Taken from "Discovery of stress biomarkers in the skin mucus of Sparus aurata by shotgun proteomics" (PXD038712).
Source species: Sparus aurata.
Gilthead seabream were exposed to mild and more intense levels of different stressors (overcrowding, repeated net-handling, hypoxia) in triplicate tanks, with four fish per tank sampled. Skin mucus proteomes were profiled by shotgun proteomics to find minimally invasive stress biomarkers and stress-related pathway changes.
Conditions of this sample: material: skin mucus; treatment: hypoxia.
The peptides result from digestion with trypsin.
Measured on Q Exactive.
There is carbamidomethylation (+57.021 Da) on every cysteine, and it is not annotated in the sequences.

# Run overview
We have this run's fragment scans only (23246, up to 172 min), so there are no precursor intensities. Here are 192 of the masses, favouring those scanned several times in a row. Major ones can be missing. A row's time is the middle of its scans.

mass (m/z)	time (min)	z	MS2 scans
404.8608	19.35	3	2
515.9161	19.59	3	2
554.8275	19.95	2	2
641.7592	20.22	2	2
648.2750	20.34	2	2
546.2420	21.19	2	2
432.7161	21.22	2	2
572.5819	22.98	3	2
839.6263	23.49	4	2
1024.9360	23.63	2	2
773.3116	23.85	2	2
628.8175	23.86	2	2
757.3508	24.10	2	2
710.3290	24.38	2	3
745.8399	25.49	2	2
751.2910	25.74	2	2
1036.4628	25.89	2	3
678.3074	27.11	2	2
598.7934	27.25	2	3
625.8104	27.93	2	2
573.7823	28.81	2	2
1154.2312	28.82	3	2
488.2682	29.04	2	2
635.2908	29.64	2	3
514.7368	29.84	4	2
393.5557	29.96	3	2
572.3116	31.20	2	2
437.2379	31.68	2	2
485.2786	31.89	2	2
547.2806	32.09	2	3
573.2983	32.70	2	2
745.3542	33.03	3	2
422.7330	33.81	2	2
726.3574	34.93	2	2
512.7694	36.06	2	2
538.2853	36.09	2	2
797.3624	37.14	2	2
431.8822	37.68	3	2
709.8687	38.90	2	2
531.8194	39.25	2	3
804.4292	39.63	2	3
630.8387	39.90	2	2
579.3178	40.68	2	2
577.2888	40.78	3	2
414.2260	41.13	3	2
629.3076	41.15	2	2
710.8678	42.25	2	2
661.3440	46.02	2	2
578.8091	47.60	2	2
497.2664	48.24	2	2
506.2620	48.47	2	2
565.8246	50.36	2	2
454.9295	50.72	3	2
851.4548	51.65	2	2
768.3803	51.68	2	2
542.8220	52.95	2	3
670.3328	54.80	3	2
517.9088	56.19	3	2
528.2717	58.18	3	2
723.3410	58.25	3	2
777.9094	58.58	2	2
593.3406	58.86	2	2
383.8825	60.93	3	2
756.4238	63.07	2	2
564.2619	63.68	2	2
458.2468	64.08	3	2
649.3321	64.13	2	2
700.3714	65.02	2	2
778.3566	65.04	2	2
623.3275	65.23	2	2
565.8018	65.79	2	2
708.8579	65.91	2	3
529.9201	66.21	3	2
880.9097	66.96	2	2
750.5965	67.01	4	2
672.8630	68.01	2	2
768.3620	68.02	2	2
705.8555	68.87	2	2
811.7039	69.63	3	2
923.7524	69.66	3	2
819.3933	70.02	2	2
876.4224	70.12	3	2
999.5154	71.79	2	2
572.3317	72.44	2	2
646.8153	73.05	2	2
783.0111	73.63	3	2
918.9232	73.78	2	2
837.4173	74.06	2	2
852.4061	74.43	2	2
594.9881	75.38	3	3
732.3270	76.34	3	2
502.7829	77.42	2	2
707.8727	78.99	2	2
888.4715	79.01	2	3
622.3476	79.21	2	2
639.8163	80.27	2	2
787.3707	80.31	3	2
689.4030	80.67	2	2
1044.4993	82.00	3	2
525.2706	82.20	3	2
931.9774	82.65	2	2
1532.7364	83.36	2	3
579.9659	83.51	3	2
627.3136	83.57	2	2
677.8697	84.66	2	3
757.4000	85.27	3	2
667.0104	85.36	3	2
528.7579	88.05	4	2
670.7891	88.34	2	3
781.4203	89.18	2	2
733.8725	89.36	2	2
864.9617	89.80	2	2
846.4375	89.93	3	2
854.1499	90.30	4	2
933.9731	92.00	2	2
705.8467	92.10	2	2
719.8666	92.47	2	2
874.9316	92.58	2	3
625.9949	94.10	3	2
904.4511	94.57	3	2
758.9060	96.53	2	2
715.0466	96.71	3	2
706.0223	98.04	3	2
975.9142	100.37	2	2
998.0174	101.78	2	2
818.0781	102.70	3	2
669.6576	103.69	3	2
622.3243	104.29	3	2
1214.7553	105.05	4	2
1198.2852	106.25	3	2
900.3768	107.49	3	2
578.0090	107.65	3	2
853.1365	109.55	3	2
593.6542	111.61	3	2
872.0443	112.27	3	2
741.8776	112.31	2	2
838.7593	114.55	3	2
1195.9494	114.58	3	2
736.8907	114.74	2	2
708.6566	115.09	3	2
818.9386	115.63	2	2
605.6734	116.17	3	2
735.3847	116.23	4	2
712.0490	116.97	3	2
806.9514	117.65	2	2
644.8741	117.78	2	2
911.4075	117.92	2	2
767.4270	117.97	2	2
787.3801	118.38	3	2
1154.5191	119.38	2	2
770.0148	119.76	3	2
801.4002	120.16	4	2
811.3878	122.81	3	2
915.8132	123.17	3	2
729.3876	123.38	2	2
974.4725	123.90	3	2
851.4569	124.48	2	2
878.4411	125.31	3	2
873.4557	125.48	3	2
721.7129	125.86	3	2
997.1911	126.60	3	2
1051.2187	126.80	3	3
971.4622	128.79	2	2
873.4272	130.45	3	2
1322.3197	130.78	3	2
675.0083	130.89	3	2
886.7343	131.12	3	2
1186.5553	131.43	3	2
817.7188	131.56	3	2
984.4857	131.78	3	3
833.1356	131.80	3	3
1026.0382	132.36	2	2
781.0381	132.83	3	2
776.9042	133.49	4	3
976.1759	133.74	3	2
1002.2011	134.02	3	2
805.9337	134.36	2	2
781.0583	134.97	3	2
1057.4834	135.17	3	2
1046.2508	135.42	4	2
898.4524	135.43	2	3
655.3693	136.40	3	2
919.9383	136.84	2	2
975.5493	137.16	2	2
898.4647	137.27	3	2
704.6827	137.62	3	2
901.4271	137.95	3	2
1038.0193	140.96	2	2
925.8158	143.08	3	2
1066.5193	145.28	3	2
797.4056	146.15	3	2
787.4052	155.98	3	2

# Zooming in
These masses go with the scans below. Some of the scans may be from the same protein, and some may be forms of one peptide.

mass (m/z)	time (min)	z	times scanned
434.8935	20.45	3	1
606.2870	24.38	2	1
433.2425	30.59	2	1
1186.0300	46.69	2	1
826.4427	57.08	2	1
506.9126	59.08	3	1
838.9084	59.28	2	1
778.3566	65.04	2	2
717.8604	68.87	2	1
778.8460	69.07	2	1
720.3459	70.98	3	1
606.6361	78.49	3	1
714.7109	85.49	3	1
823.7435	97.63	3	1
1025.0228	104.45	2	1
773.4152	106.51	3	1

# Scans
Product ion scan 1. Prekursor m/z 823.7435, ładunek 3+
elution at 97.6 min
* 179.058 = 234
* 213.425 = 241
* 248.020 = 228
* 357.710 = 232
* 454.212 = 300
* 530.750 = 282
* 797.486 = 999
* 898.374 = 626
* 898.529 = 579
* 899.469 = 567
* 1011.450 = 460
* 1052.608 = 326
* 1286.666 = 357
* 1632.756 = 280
Sequence: LRLTVVDTPGYGDAINSQDCFK
Posterior probability: 90%
From: Zgc:63587 (zgc:63587, A0A671TJX2)
Peak assignments: 797.486 -> b7+, 898.374 -> y7+, 898.529 -> b8+, 1011.450 -> y8+, 1052.608 -> b10+, 454.212 -> y3+

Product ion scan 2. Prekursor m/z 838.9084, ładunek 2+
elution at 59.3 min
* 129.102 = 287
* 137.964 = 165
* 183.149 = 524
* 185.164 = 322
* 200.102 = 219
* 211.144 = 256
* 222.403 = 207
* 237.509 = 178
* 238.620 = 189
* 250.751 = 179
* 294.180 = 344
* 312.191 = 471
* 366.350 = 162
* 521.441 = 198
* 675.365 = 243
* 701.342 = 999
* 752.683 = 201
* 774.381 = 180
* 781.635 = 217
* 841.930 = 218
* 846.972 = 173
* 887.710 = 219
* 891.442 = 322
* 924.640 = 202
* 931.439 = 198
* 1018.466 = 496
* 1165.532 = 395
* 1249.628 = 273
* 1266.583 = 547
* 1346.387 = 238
Sequence: AEPLTFSTEPGPSDTK
Posterior probability: 90%
From: a variant or close relative of NACHT domain-containing protein (A0A671XAQ4)
Peak assignments: 701.342 -> y7+, 1266.583 -> y12+, 1018.466 -> y10+, 312.191 -> internal PLT, 1165.532 -> y11+, 294.180 -> internal PLT-H2O, 129.102 -> y1-H2O+, 931.439 -> y9+

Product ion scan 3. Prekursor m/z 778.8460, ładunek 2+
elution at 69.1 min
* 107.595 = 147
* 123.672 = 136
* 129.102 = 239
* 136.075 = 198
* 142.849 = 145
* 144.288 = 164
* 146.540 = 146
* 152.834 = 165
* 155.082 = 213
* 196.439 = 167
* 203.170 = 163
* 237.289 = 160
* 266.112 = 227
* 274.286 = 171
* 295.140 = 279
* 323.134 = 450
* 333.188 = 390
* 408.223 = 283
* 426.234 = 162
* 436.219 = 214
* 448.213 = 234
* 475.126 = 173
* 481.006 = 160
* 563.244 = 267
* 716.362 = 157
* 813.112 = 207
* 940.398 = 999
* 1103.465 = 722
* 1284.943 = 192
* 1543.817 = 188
Sequence: EGPGLYYVDDN[+0.9840]GTR
Posterior probability: 90%
From: Proteasome subunit beta (PSMB8, A0A671XE65)
Peak assignments: 940.398 -> y8+, 1103.465 -> y9+, 323.134 -> b4-H2O+, 333.188 -> y3+, 563.244 -> y5+, 448.213 -> y4+, 266.112 -> b3-H2O+, 436.219 -> b5-H2O+, 155.082 -> internal GP, 136.075 -> Imm-Y

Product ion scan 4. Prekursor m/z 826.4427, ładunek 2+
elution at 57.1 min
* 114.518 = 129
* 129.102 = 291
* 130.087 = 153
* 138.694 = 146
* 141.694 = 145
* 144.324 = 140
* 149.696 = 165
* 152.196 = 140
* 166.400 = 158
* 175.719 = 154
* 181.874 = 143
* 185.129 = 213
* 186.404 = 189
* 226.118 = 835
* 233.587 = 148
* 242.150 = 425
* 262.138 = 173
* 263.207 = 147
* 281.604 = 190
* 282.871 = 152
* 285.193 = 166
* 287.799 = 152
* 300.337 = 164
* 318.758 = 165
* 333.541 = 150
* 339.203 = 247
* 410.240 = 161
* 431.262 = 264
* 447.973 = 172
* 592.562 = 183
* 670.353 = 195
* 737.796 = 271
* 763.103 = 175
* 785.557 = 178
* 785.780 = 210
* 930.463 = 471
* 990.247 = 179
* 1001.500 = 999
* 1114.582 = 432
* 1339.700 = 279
Sequence: ALGAPQIAGGAAQDGGGIK
Posterior probability: 90%
From: RNA helicase (LOC115578451, A0A671Z2Y9)
Peak assignments: 1001.500 -> y12+, 226.118 -> internal GAP, 930.463 -> y11+, 1114.582 -> y13+, 242.150 -> b3+, 129.102 -> y1-H2O+, 1339.700 -> y15+, 431.262 -> y5+, 339.203 -> internal PQI, 185.129 -> b2+, 670.353 -> y15++, 410.240 -> b5+, 130.087 -> y1-NH3+

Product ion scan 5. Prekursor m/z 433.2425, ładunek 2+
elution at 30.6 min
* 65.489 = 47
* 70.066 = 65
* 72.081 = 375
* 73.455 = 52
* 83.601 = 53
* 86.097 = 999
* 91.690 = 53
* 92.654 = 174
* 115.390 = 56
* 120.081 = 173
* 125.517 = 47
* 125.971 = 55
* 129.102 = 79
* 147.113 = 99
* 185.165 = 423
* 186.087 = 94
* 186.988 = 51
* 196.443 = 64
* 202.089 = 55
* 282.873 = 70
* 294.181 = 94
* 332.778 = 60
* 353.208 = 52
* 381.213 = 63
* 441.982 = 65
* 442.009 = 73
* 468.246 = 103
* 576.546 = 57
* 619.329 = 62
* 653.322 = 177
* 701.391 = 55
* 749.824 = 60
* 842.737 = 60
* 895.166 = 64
Sequence: LVNASSFK
Posterior probability: 99%
From: Isoleucine--tRNA ligase, cytoplasmic (IARS1, A0A671U5C9)
Peak assignments: 86.097 -> Imm-L/I, 185.165 -> a2+, 72.081 -> Imm-V, 653.322 -> y6+, 120.081 -> Imm-F, 468.246 -> y4+, 147.113 -> y1+, 294.181 -> y2+, 186.087 -> internal NA, 129.102 -> y1-H2O+, 381.213 -> y3+

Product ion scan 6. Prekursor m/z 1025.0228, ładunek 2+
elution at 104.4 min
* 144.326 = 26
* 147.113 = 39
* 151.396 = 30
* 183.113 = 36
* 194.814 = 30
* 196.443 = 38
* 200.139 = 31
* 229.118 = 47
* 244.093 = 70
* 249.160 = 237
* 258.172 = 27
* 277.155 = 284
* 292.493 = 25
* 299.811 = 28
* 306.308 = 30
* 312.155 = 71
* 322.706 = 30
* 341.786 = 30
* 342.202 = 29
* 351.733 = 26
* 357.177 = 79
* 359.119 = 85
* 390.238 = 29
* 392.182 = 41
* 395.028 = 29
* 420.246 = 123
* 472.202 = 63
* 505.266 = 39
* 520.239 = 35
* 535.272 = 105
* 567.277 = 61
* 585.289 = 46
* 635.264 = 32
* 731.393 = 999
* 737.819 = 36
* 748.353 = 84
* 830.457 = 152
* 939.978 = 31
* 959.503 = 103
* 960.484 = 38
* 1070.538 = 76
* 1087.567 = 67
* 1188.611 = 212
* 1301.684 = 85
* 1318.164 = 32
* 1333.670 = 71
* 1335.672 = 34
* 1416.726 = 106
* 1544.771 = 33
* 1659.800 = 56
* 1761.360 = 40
Sequence: LYLDQDLTQEVPVDSSVK
Posterior probability: 99%
From: Isoleucine--tRNA ligase, cytoplasmic (IARS1, A0A671U5C9)
Peak assignments: 731.393 -> y7+, 277.155 -> b2+, 249.160 -> a2+, 1188.611 -> y11+, 830.457 -> y8+, 420.246 -> y4+, 1416.726 -> y13+, 535.272 -> y5+, 959.503 -> y9+, 359.119 -> internal DQD, 1301.684 -> y12+, 748.353 -> b6+, 357.177 -> internal LDQ, 1070.538 -> y10-NH3+, 312.155 -> internal PVD, 244.093 -> internal DQ, 1087.567 -> y10+, 472.202 -> internal LDQD, 1659.800 -> y15+, 229.118 -> internal LD, 585.289 -> internal PVDSSV, 392.182 -> internal YLD, 147.113 -> y1+, 505.266 -> b4+, 520.239 -> internal YLDQ, 1544.771 -> y14+, 390.238 -> b3+

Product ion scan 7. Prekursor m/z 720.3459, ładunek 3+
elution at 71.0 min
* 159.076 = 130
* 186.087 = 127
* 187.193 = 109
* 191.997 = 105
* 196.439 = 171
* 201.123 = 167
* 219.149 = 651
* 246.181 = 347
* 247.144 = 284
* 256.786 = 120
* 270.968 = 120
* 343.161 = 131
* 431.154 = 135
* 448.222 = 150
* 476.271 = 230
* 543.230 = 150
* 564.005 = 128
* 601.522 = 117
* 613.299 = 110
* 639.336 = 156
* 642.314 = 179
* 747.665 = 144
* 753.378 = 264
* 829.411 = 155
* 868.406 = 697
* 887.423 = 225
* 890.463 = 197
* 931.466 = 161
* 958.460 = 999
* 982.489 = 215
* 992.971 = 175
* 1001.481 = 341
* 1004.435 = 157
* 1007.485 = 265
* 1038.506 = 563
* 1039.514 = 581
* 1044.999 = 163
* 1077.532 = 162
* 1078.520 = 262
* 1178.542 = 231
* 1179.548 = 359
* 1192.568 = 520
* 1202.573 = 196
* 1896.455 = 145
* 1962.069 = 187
Sequence: ASGTGRELGEYGLDNYTEVK
Posterior probability: 99%
From: aldehyde dehydrogenase (NAD(+)) (ALDH2, A0A671XID6)
Peak assignments: 958.460 -> b10+, 868.406 -> y7+, 1039.514 -> y9+ M+1, 1038.506 -> y9+, 246.181 -> y2+, 753.378 -> y6+, 1178.542 -> b12+, 476.271 -> y4+, 639.336 -> y5+, 829.411 -> b9+, 343.161 -> internal LDN, 159.076 -> b2+

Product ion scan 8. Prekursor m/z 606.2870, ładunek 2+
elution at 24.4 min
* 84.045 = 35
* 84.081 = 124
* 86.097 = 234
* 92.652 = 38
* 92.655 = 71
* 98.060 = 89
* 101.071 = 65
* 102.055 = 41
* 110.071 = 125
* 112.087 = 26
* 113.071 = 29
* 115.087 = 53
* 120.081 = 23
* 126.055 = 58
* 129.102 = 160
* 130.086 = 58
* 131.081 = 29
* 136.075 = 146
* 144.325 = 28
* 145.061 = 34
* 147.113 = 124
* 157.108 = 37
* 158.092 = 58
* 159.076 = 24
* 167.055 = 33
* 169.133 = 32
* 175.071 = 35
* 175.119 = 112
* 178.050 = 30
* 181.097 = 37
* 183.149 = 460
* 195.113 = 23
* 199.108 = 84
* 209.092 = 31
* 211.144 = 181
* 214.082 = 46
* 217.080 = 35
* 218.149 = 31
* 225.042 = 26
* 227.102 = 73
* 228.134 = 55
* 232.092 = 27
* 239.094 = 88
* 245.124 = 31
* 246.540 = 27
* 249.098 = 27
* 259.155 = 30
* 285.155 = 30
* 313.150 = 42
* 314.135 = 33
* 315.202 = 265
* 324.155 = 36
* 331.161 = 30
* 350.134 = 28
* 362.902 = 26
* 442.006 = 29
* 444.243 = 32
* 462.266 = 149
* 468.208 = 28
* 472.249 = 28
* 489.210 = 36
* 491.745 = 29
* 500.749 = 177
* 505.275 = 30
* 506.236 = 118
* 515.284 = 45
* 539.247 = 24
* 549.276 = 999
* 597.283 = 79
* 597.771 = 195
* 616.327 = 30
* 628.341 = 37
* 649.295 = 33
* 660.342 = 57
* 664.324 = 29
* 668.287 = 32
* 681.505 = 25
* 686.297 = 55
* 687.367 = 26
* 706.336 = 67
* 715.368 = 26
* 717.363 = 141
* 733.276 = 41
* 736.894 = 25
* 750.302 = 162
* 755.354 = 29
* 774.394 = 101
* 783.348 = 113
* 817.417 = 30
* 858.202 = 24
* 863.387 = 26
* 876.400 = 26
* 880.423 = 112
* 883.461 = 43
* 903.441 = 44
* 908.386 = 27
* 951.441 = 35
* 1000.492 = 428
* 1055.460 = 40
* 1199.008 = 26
Sequence: RFSDEDLSSR
Posterior probability: 99%
From: NACHT domain-containing protein (A0A671XAQ4)
Peak assignments: 86.097 -> Imm-L/I, 597.771 -> p-NH3++, 750.302 -> b6+, 462.266 -> y4+, 506.236 -> b4+, 175.119 -> y1+, 597.283 -> p-H2O++, 706.336 -> y6+, 158.092 -> y1-NH3+, 102.055 -> Imm-E, 733.276 -> b6-NH3+, 1055.460 -> y9+, 157.108 -> y1-H2O+, 489.210 -> b4-NH3+, 84.045 -> Imm-E-H2O, 245.124 -> y2-NH3+, 908.386 -> y8+, 112.087 -> Imm-R-NH3, 863.387 -> b7+, 120.081 -> Imm-F

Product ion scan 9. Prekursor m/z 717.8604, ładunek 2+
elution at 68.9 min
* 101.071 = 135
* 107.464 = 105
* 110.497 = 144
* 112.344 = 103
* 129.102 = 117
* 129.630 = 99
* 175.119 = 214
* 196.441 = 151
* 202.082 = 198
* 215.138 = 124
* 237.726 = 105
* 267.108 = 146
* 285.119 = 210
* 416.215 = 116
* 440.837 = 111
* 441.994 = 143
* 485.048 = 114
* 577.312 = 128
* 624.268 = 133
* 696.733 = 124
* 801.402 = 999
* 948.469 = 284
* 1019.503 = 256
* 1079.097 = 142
Sequence: NSTLAFPCQQLR
Posterior probability: 90%
From: Tubulin-specific chaperone C (TBCC, A0A671X8M0)
Peak assignments: 801.402 -> y6+, 948.469 -> y7+, 1019.503 -> y8+, 175.119 -> y1+, 285.119 -> b3-H2O+, 202.082 -> b2+, 101.071 -> Imm-Q, 215.138 -> internal TL, 416.215 -> b4+

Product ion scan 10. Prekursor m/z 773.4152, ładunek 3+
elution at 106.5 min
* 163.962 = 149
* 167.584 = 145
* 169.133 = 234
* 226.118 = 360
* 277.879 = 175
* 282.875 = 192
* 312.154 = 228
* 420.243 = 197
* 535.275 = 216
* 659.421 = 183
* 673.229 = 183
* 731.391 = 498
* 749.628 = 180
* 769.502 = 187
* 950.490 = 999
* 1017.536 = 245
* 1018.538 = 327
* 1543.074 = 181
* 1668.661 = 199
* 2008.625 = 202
Compared with scan 6, this peptide measures about 269.19 Da heavier. Shared peaks include that scan's y4+, y5+ and y7+. Shifted by that mass: that scan's b3+ to 659.421 (b5+ here), b6+ to 1017.536 (b8+ here).
Sequence: LRLYLDQDLTQEVPVDSSVK
Posterior probability: 90%
From: Isoleucine--tRNA ligase, cytoplasmic (IARS1, A0A671U5C9)
Peak assignments: 731.391 -> y7+, 1017.536 -> b8+, 312.154 -> internal PVD, 535.275 -> y5+, 420.243 -> y4+, 659.421 -> b5+

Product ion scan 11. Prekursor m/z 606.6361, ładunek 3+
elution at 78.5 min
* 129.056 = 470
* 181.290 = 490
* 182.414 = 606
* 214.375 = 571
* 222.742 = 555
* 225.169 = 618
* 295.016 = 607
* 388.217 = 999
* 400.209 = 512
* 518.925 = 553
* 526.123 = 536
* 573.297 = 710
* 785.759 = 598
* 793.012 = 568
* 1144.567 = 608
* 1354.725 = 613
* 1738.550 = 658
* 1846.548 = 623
Sequence: EALTLCEVEVTGQPSGK
Posterior probability: 60%
From: Fucolectin tachylectin-4 pentraxin-1 domain-containing protein (A0A671XPW7), if the peptide is right
Peak assignments: 388.217 -> y4+, 573.297 -> y6+, 1144.567 -> b10+

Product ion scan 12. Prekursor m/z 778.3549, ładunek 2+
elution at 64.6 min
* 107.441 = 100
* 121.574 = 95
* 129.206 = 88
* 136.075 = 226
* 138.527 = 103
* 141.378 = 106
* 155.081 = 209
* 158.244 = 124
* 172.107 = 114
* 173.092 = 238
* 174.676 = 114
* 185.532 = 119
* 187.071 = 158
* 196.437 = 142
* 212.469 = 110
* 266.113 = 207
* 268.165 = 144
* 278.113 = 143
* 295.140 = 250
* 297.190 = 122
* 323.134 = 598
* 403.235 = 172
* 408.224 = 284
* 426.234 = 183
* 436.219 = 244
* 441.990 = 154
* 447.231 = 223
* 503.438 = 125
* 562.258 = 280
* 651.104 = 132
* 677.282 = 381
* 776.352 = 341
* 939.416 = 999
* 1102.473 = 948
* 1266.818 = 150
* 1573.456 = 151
Compared with scan 3, this peptide measures about 0.98 Da lighter. Shifted by that mass: scan 3's y4+ to 447.231, y5+ to 562.258, y8+ to 939.416, y9+ to 1102.473.
Sequence: EGPGLYYVDDNGTR
Posterior probability: 99%
From: Proteasome subunit beta (PSMB8, A0A671XE65)
Peak assignments: 939.416 -> y8+, 1102.473 -> y9+, 323.134 -> b4-H2O+, 677.282 -> y6+, 776.352 -> y7+, 562.258 -> y5+, 436.219 -> b5-H2O+, 136.075 -> Imm-Y, 447.231 -> y4+, 155.081 -> internal GP, 266.113 -> b3-H2O+, 187.071 -> b2+, 268.165 -> internal PGL

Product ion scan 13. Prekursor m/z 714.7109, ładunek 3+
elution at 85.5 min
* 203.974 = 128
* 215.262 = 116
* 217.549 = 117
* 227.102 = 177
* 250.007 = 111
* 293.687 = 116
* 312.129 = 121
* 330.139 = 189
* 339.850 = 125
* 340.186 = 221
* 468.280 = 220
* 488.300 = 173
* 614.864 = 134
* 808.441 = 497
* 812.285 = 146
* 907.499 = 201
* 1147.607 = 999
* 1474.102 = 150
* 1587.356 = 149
Sequence: NSQPTPELKPIESSFLAQR
Posterior probability: 60%
From: Ribosomal protein S6 kinase (RPS6KA1, A0A671VA79), if the peptide is right
Peak assignments: 1147.607 -> y10+, 808.441 -> y7+, 340.186 -> internal PEL, 468.280 -> internal PELK, 330.139 -> b3+, 227.102 -> internal PE, 312.129 -> b3-H2O+

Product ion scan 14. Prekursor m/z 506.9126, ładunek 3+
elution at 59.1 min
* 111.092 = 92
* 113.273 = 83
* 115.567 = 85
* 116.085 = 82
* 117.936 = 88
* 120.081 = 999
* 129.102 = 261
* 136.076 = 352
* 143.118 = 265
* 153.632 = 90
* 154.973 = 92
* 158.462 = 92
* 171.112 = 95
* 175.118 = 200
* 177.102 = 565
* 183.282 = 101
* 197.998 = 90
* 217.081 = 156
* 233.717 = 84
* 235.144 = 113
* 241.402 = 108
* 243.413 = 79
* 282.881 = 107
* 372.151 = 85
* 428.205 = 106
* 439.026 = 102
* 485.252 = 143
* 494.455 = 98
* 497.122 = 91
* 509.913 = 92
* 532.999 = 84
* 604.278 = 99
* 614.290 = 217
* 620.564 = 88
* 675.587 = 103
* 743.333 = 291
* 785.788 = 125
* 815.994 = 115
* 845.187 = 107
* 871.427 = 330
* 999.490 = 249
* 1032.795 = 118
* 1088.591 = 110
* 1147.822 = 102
Sequence: GFTDVQKEEYFR
Posterior probability: 99%
From: NACHT domain-containing protein (A0A671XAQ4)
Peak assignments: 120.081 -> Imm-F, 177.102 -> a2+, 136.076 -> Imm-Y, 871.427 -> y6+, 743.333 -> y5+, 999.490 -> y7+, 614.290 -> y4+, 175.118 -> y1+, 217.081 -> internal TD, 485.252 -> y3+

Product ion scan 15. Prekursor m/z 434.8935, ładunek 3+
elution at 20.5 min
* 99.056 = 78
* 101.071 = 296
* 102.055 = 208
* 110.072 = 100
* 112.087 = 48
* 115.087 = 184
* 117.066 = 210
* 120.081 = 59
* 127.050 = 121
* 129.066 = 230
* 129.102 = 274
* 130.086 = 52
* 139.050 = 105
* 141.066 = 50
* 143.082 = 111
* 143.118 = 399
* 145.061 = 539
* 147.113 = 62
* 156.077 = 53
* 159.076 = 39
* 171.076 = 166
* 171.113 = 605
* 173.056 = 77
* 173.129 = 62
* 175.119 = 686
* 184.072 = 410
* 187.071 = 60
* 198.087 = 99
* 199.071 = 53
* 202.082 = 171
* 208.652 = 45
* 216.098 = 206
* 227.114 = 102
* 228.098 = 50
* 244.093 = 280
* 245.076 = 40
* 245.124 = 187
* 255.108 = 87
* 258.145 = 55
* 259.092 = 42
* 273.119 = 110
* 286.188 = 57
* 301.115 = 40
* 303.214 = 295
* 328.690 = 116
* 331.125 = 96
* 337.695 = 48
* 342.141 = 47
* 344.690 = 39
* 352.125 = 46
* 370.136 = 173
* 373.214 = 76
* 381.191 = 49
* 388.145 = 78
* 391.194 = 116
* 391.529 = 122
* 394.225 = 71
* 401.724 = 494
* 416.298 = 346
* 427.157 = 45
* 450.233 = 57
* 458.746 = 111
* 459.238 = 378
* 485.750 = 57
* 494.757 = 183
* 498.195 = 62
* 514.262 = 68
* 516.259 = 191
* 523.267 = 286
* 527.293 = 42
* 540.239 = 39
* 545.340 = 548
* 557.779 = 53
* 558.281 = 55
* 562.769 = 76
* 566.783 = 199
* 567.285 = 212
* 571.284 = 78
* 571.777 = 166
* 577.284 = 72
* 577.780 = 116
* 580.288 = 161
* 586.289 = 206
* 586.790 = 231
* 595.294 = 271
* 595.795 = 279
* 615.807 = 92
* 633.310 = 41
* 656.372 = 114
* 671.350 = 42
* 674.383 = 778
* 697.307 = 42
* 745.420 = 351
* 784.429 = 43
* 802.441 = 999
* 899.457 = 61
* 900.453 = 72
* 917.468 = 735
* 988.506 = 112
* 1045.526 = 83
Sequence: LGSGADGAEEIKR
Posterior probability: 99%
From: Ribosomal protein S6 kinase (RPS6KA1, A0A671VA79)
Peak assignments: 802.441 -> y7+, 674.383 -> y5+, 917.468 -> y8+, 175.119 -> y1+, 171.113 -> b2+, 545.340 -> y4+, 145.061 -> internal GS, 401.724 -> y7++, 184.072 -> internal GSG-H2O, 143.118 -> a2+, 459.238 -> y8++, 745.420 -> y6+, 416.298 -> y3+, 101.071 -> internal GA-CO, 303.214 -> y2+, 523.267 -> y10++, 244.093 -> internal GAD, 595.795 -> y12++ M+1, 595.294 -> y12++, 586.790 -> y12-H2O++ M+1, 129.066 -> internal GA, 567.285 -> y11++ M+1, 117.066 -> internal GS-CO, 102.055 -> Imm-E, 216.098 -> internal SGA, 586.289 -> y12-H2O++, 566.783 -> y11++, 494.757 -> y9++, 202.082 -> internal GSG, 127.050 -> internal GS-H2O, 328.690 -> y5-H2O++, 656.372 -> y5-H2O+, 988.506 -> y9+, 273.119 -> internal GSGA, 198.087 -> internal SGA-H2O, 331.125 -> internal SGAD, 1045.526 -> y10+, 173.056 -> internal DG, 373.214 -> y6++, 514.262 -> y10-H2O++, 899.457 -> y8-H2O+, 187.071 -> internal AD, 450.233 -> y8-H2O++, 485.750 -> y9-H2O++, 286.188 -> y2-NH3+, 558.281 -> y11-H2O++ M+1, 258.145 -> b3+, 557.779 -> y11-H2O++, 112.087 -> Imm-R-NH3, 337.695 -> y5++, 208.652 -> y3++, 784.429 -> y7-H2O+, 259.092 -> internal EE, 301.115 -> internal GADG, 159.076 -> internal AD-CO, 540.239 -> b7-H2O+

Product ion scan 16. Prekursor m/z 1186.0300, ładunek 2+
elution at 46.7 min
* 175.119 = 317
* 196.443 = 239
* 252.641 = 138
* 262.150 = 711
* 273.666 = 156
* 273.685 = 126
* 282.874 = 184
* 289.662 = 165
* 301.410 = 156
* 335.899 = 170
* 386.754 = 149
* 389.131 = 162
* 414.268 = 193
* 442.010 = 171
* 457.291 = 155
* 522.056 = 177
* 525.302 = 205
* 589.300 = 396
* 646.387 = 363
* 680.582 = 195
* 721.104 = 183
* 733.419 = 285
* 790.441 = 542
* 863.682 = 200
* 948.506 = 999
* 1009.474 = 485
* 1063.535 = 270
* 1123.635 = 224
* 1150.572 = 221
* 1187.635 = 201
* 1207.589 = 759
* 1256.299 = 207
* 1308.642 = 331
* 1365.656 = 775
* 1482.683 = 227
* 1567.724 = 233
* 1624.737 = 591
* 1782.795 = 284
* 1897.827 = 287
Sequence: VTEGSDGTGSDGTGSDGTGSGTLLSR
Posterior probability: 99%
From: NACHT domain-containing protein (A0A671XAQ4)
Peak assignments: 948.506 -> y10+, 1365.656 -> y15+, 1207.589 -> y13+, 262.150 -> y2+, 1624.737 -> y18+, 790.441 -> y8+, 646.387 -> y6+, 1308.642 -> y14+, 175.119 -> y1+, 1897.827 -> y21+, 733.419 -> y7+, 1782.795 -> y20+, 1063.535 -> y11+, 1567.724 -> y17+, 1150.572 -> y12+, 389.131 -> internal EGSD

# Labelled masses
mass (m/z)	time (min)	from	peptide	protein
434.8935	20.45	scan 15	LGSGADGAEEIKR	RPS6KA1
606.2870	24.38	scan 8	RFSDEDLSSR	NACHT domain-containing protein (A0A671XAQ4)
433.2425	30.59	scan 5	LVNASSFK	IARS1
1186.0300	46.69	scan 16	VTEGSDGTGSDGTGSDGTGSGTLLSR	NACHT domain-containing protein (A0A671XAQ4)
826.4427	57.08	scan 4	ALGAPQIAGGAAQDGGGIK	RNA helicase (A0A671Z2Y9)
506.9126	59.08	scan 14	GFTDVQKEEYFR	NACHT domain-containing protein (A0A671XAQ4)
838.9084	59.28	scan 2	AEPLTFSTEPGPSDTK	a variant or close relative of NACHT domain-containing protein (A0A671XAQ4)
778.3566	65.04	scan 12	EGPGLYYVDDNGTR	PSMB8
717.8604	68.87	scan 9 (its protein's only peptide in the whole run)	NSTLAFPCQQLR	TBCC (rests on one peptide)
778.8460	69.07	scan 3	EGPGLYYVDDN[+0.9840]GTR	PSMB8
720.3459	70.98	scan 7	ASGTGRELGEYGLDNYTEVK	ALDH2
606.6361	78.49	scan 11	EALTLCEVEVTGQPSGK (uncertain)	Fucolectin tachylectin-4 pentraxin-1 domain-containing protein (A0A671XPW7), if the peptide is right
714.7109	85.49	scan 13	NSQPTPELKPIESSFLAQR (uncertain)	RPS6KA1, if the peptide is right
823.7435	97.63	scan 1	LRLTVVDTPGYGDAINSQDCFK	Zgc:63587 (A0A671TJX2)
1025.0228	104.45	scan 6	LYLDQDLTQEVPVDSSVK	IARS1
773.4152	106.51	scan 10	LRLYLDQDLTQEVPVDSSVK	IARS1

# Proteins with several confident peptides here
- Scans 2, 8, 14 and 16: 4 peptides of NACHT domain-containing protein (A0A671XAQ4) or of its close relatives.
- Scans 5, 6 and 10: 3 peptides of Isoleucine--tRNA ligase, cytoplasmic (IARS1, A0A671U5C9). These scans cover residues 413-420 and 1257-1276 of its 1294 residues.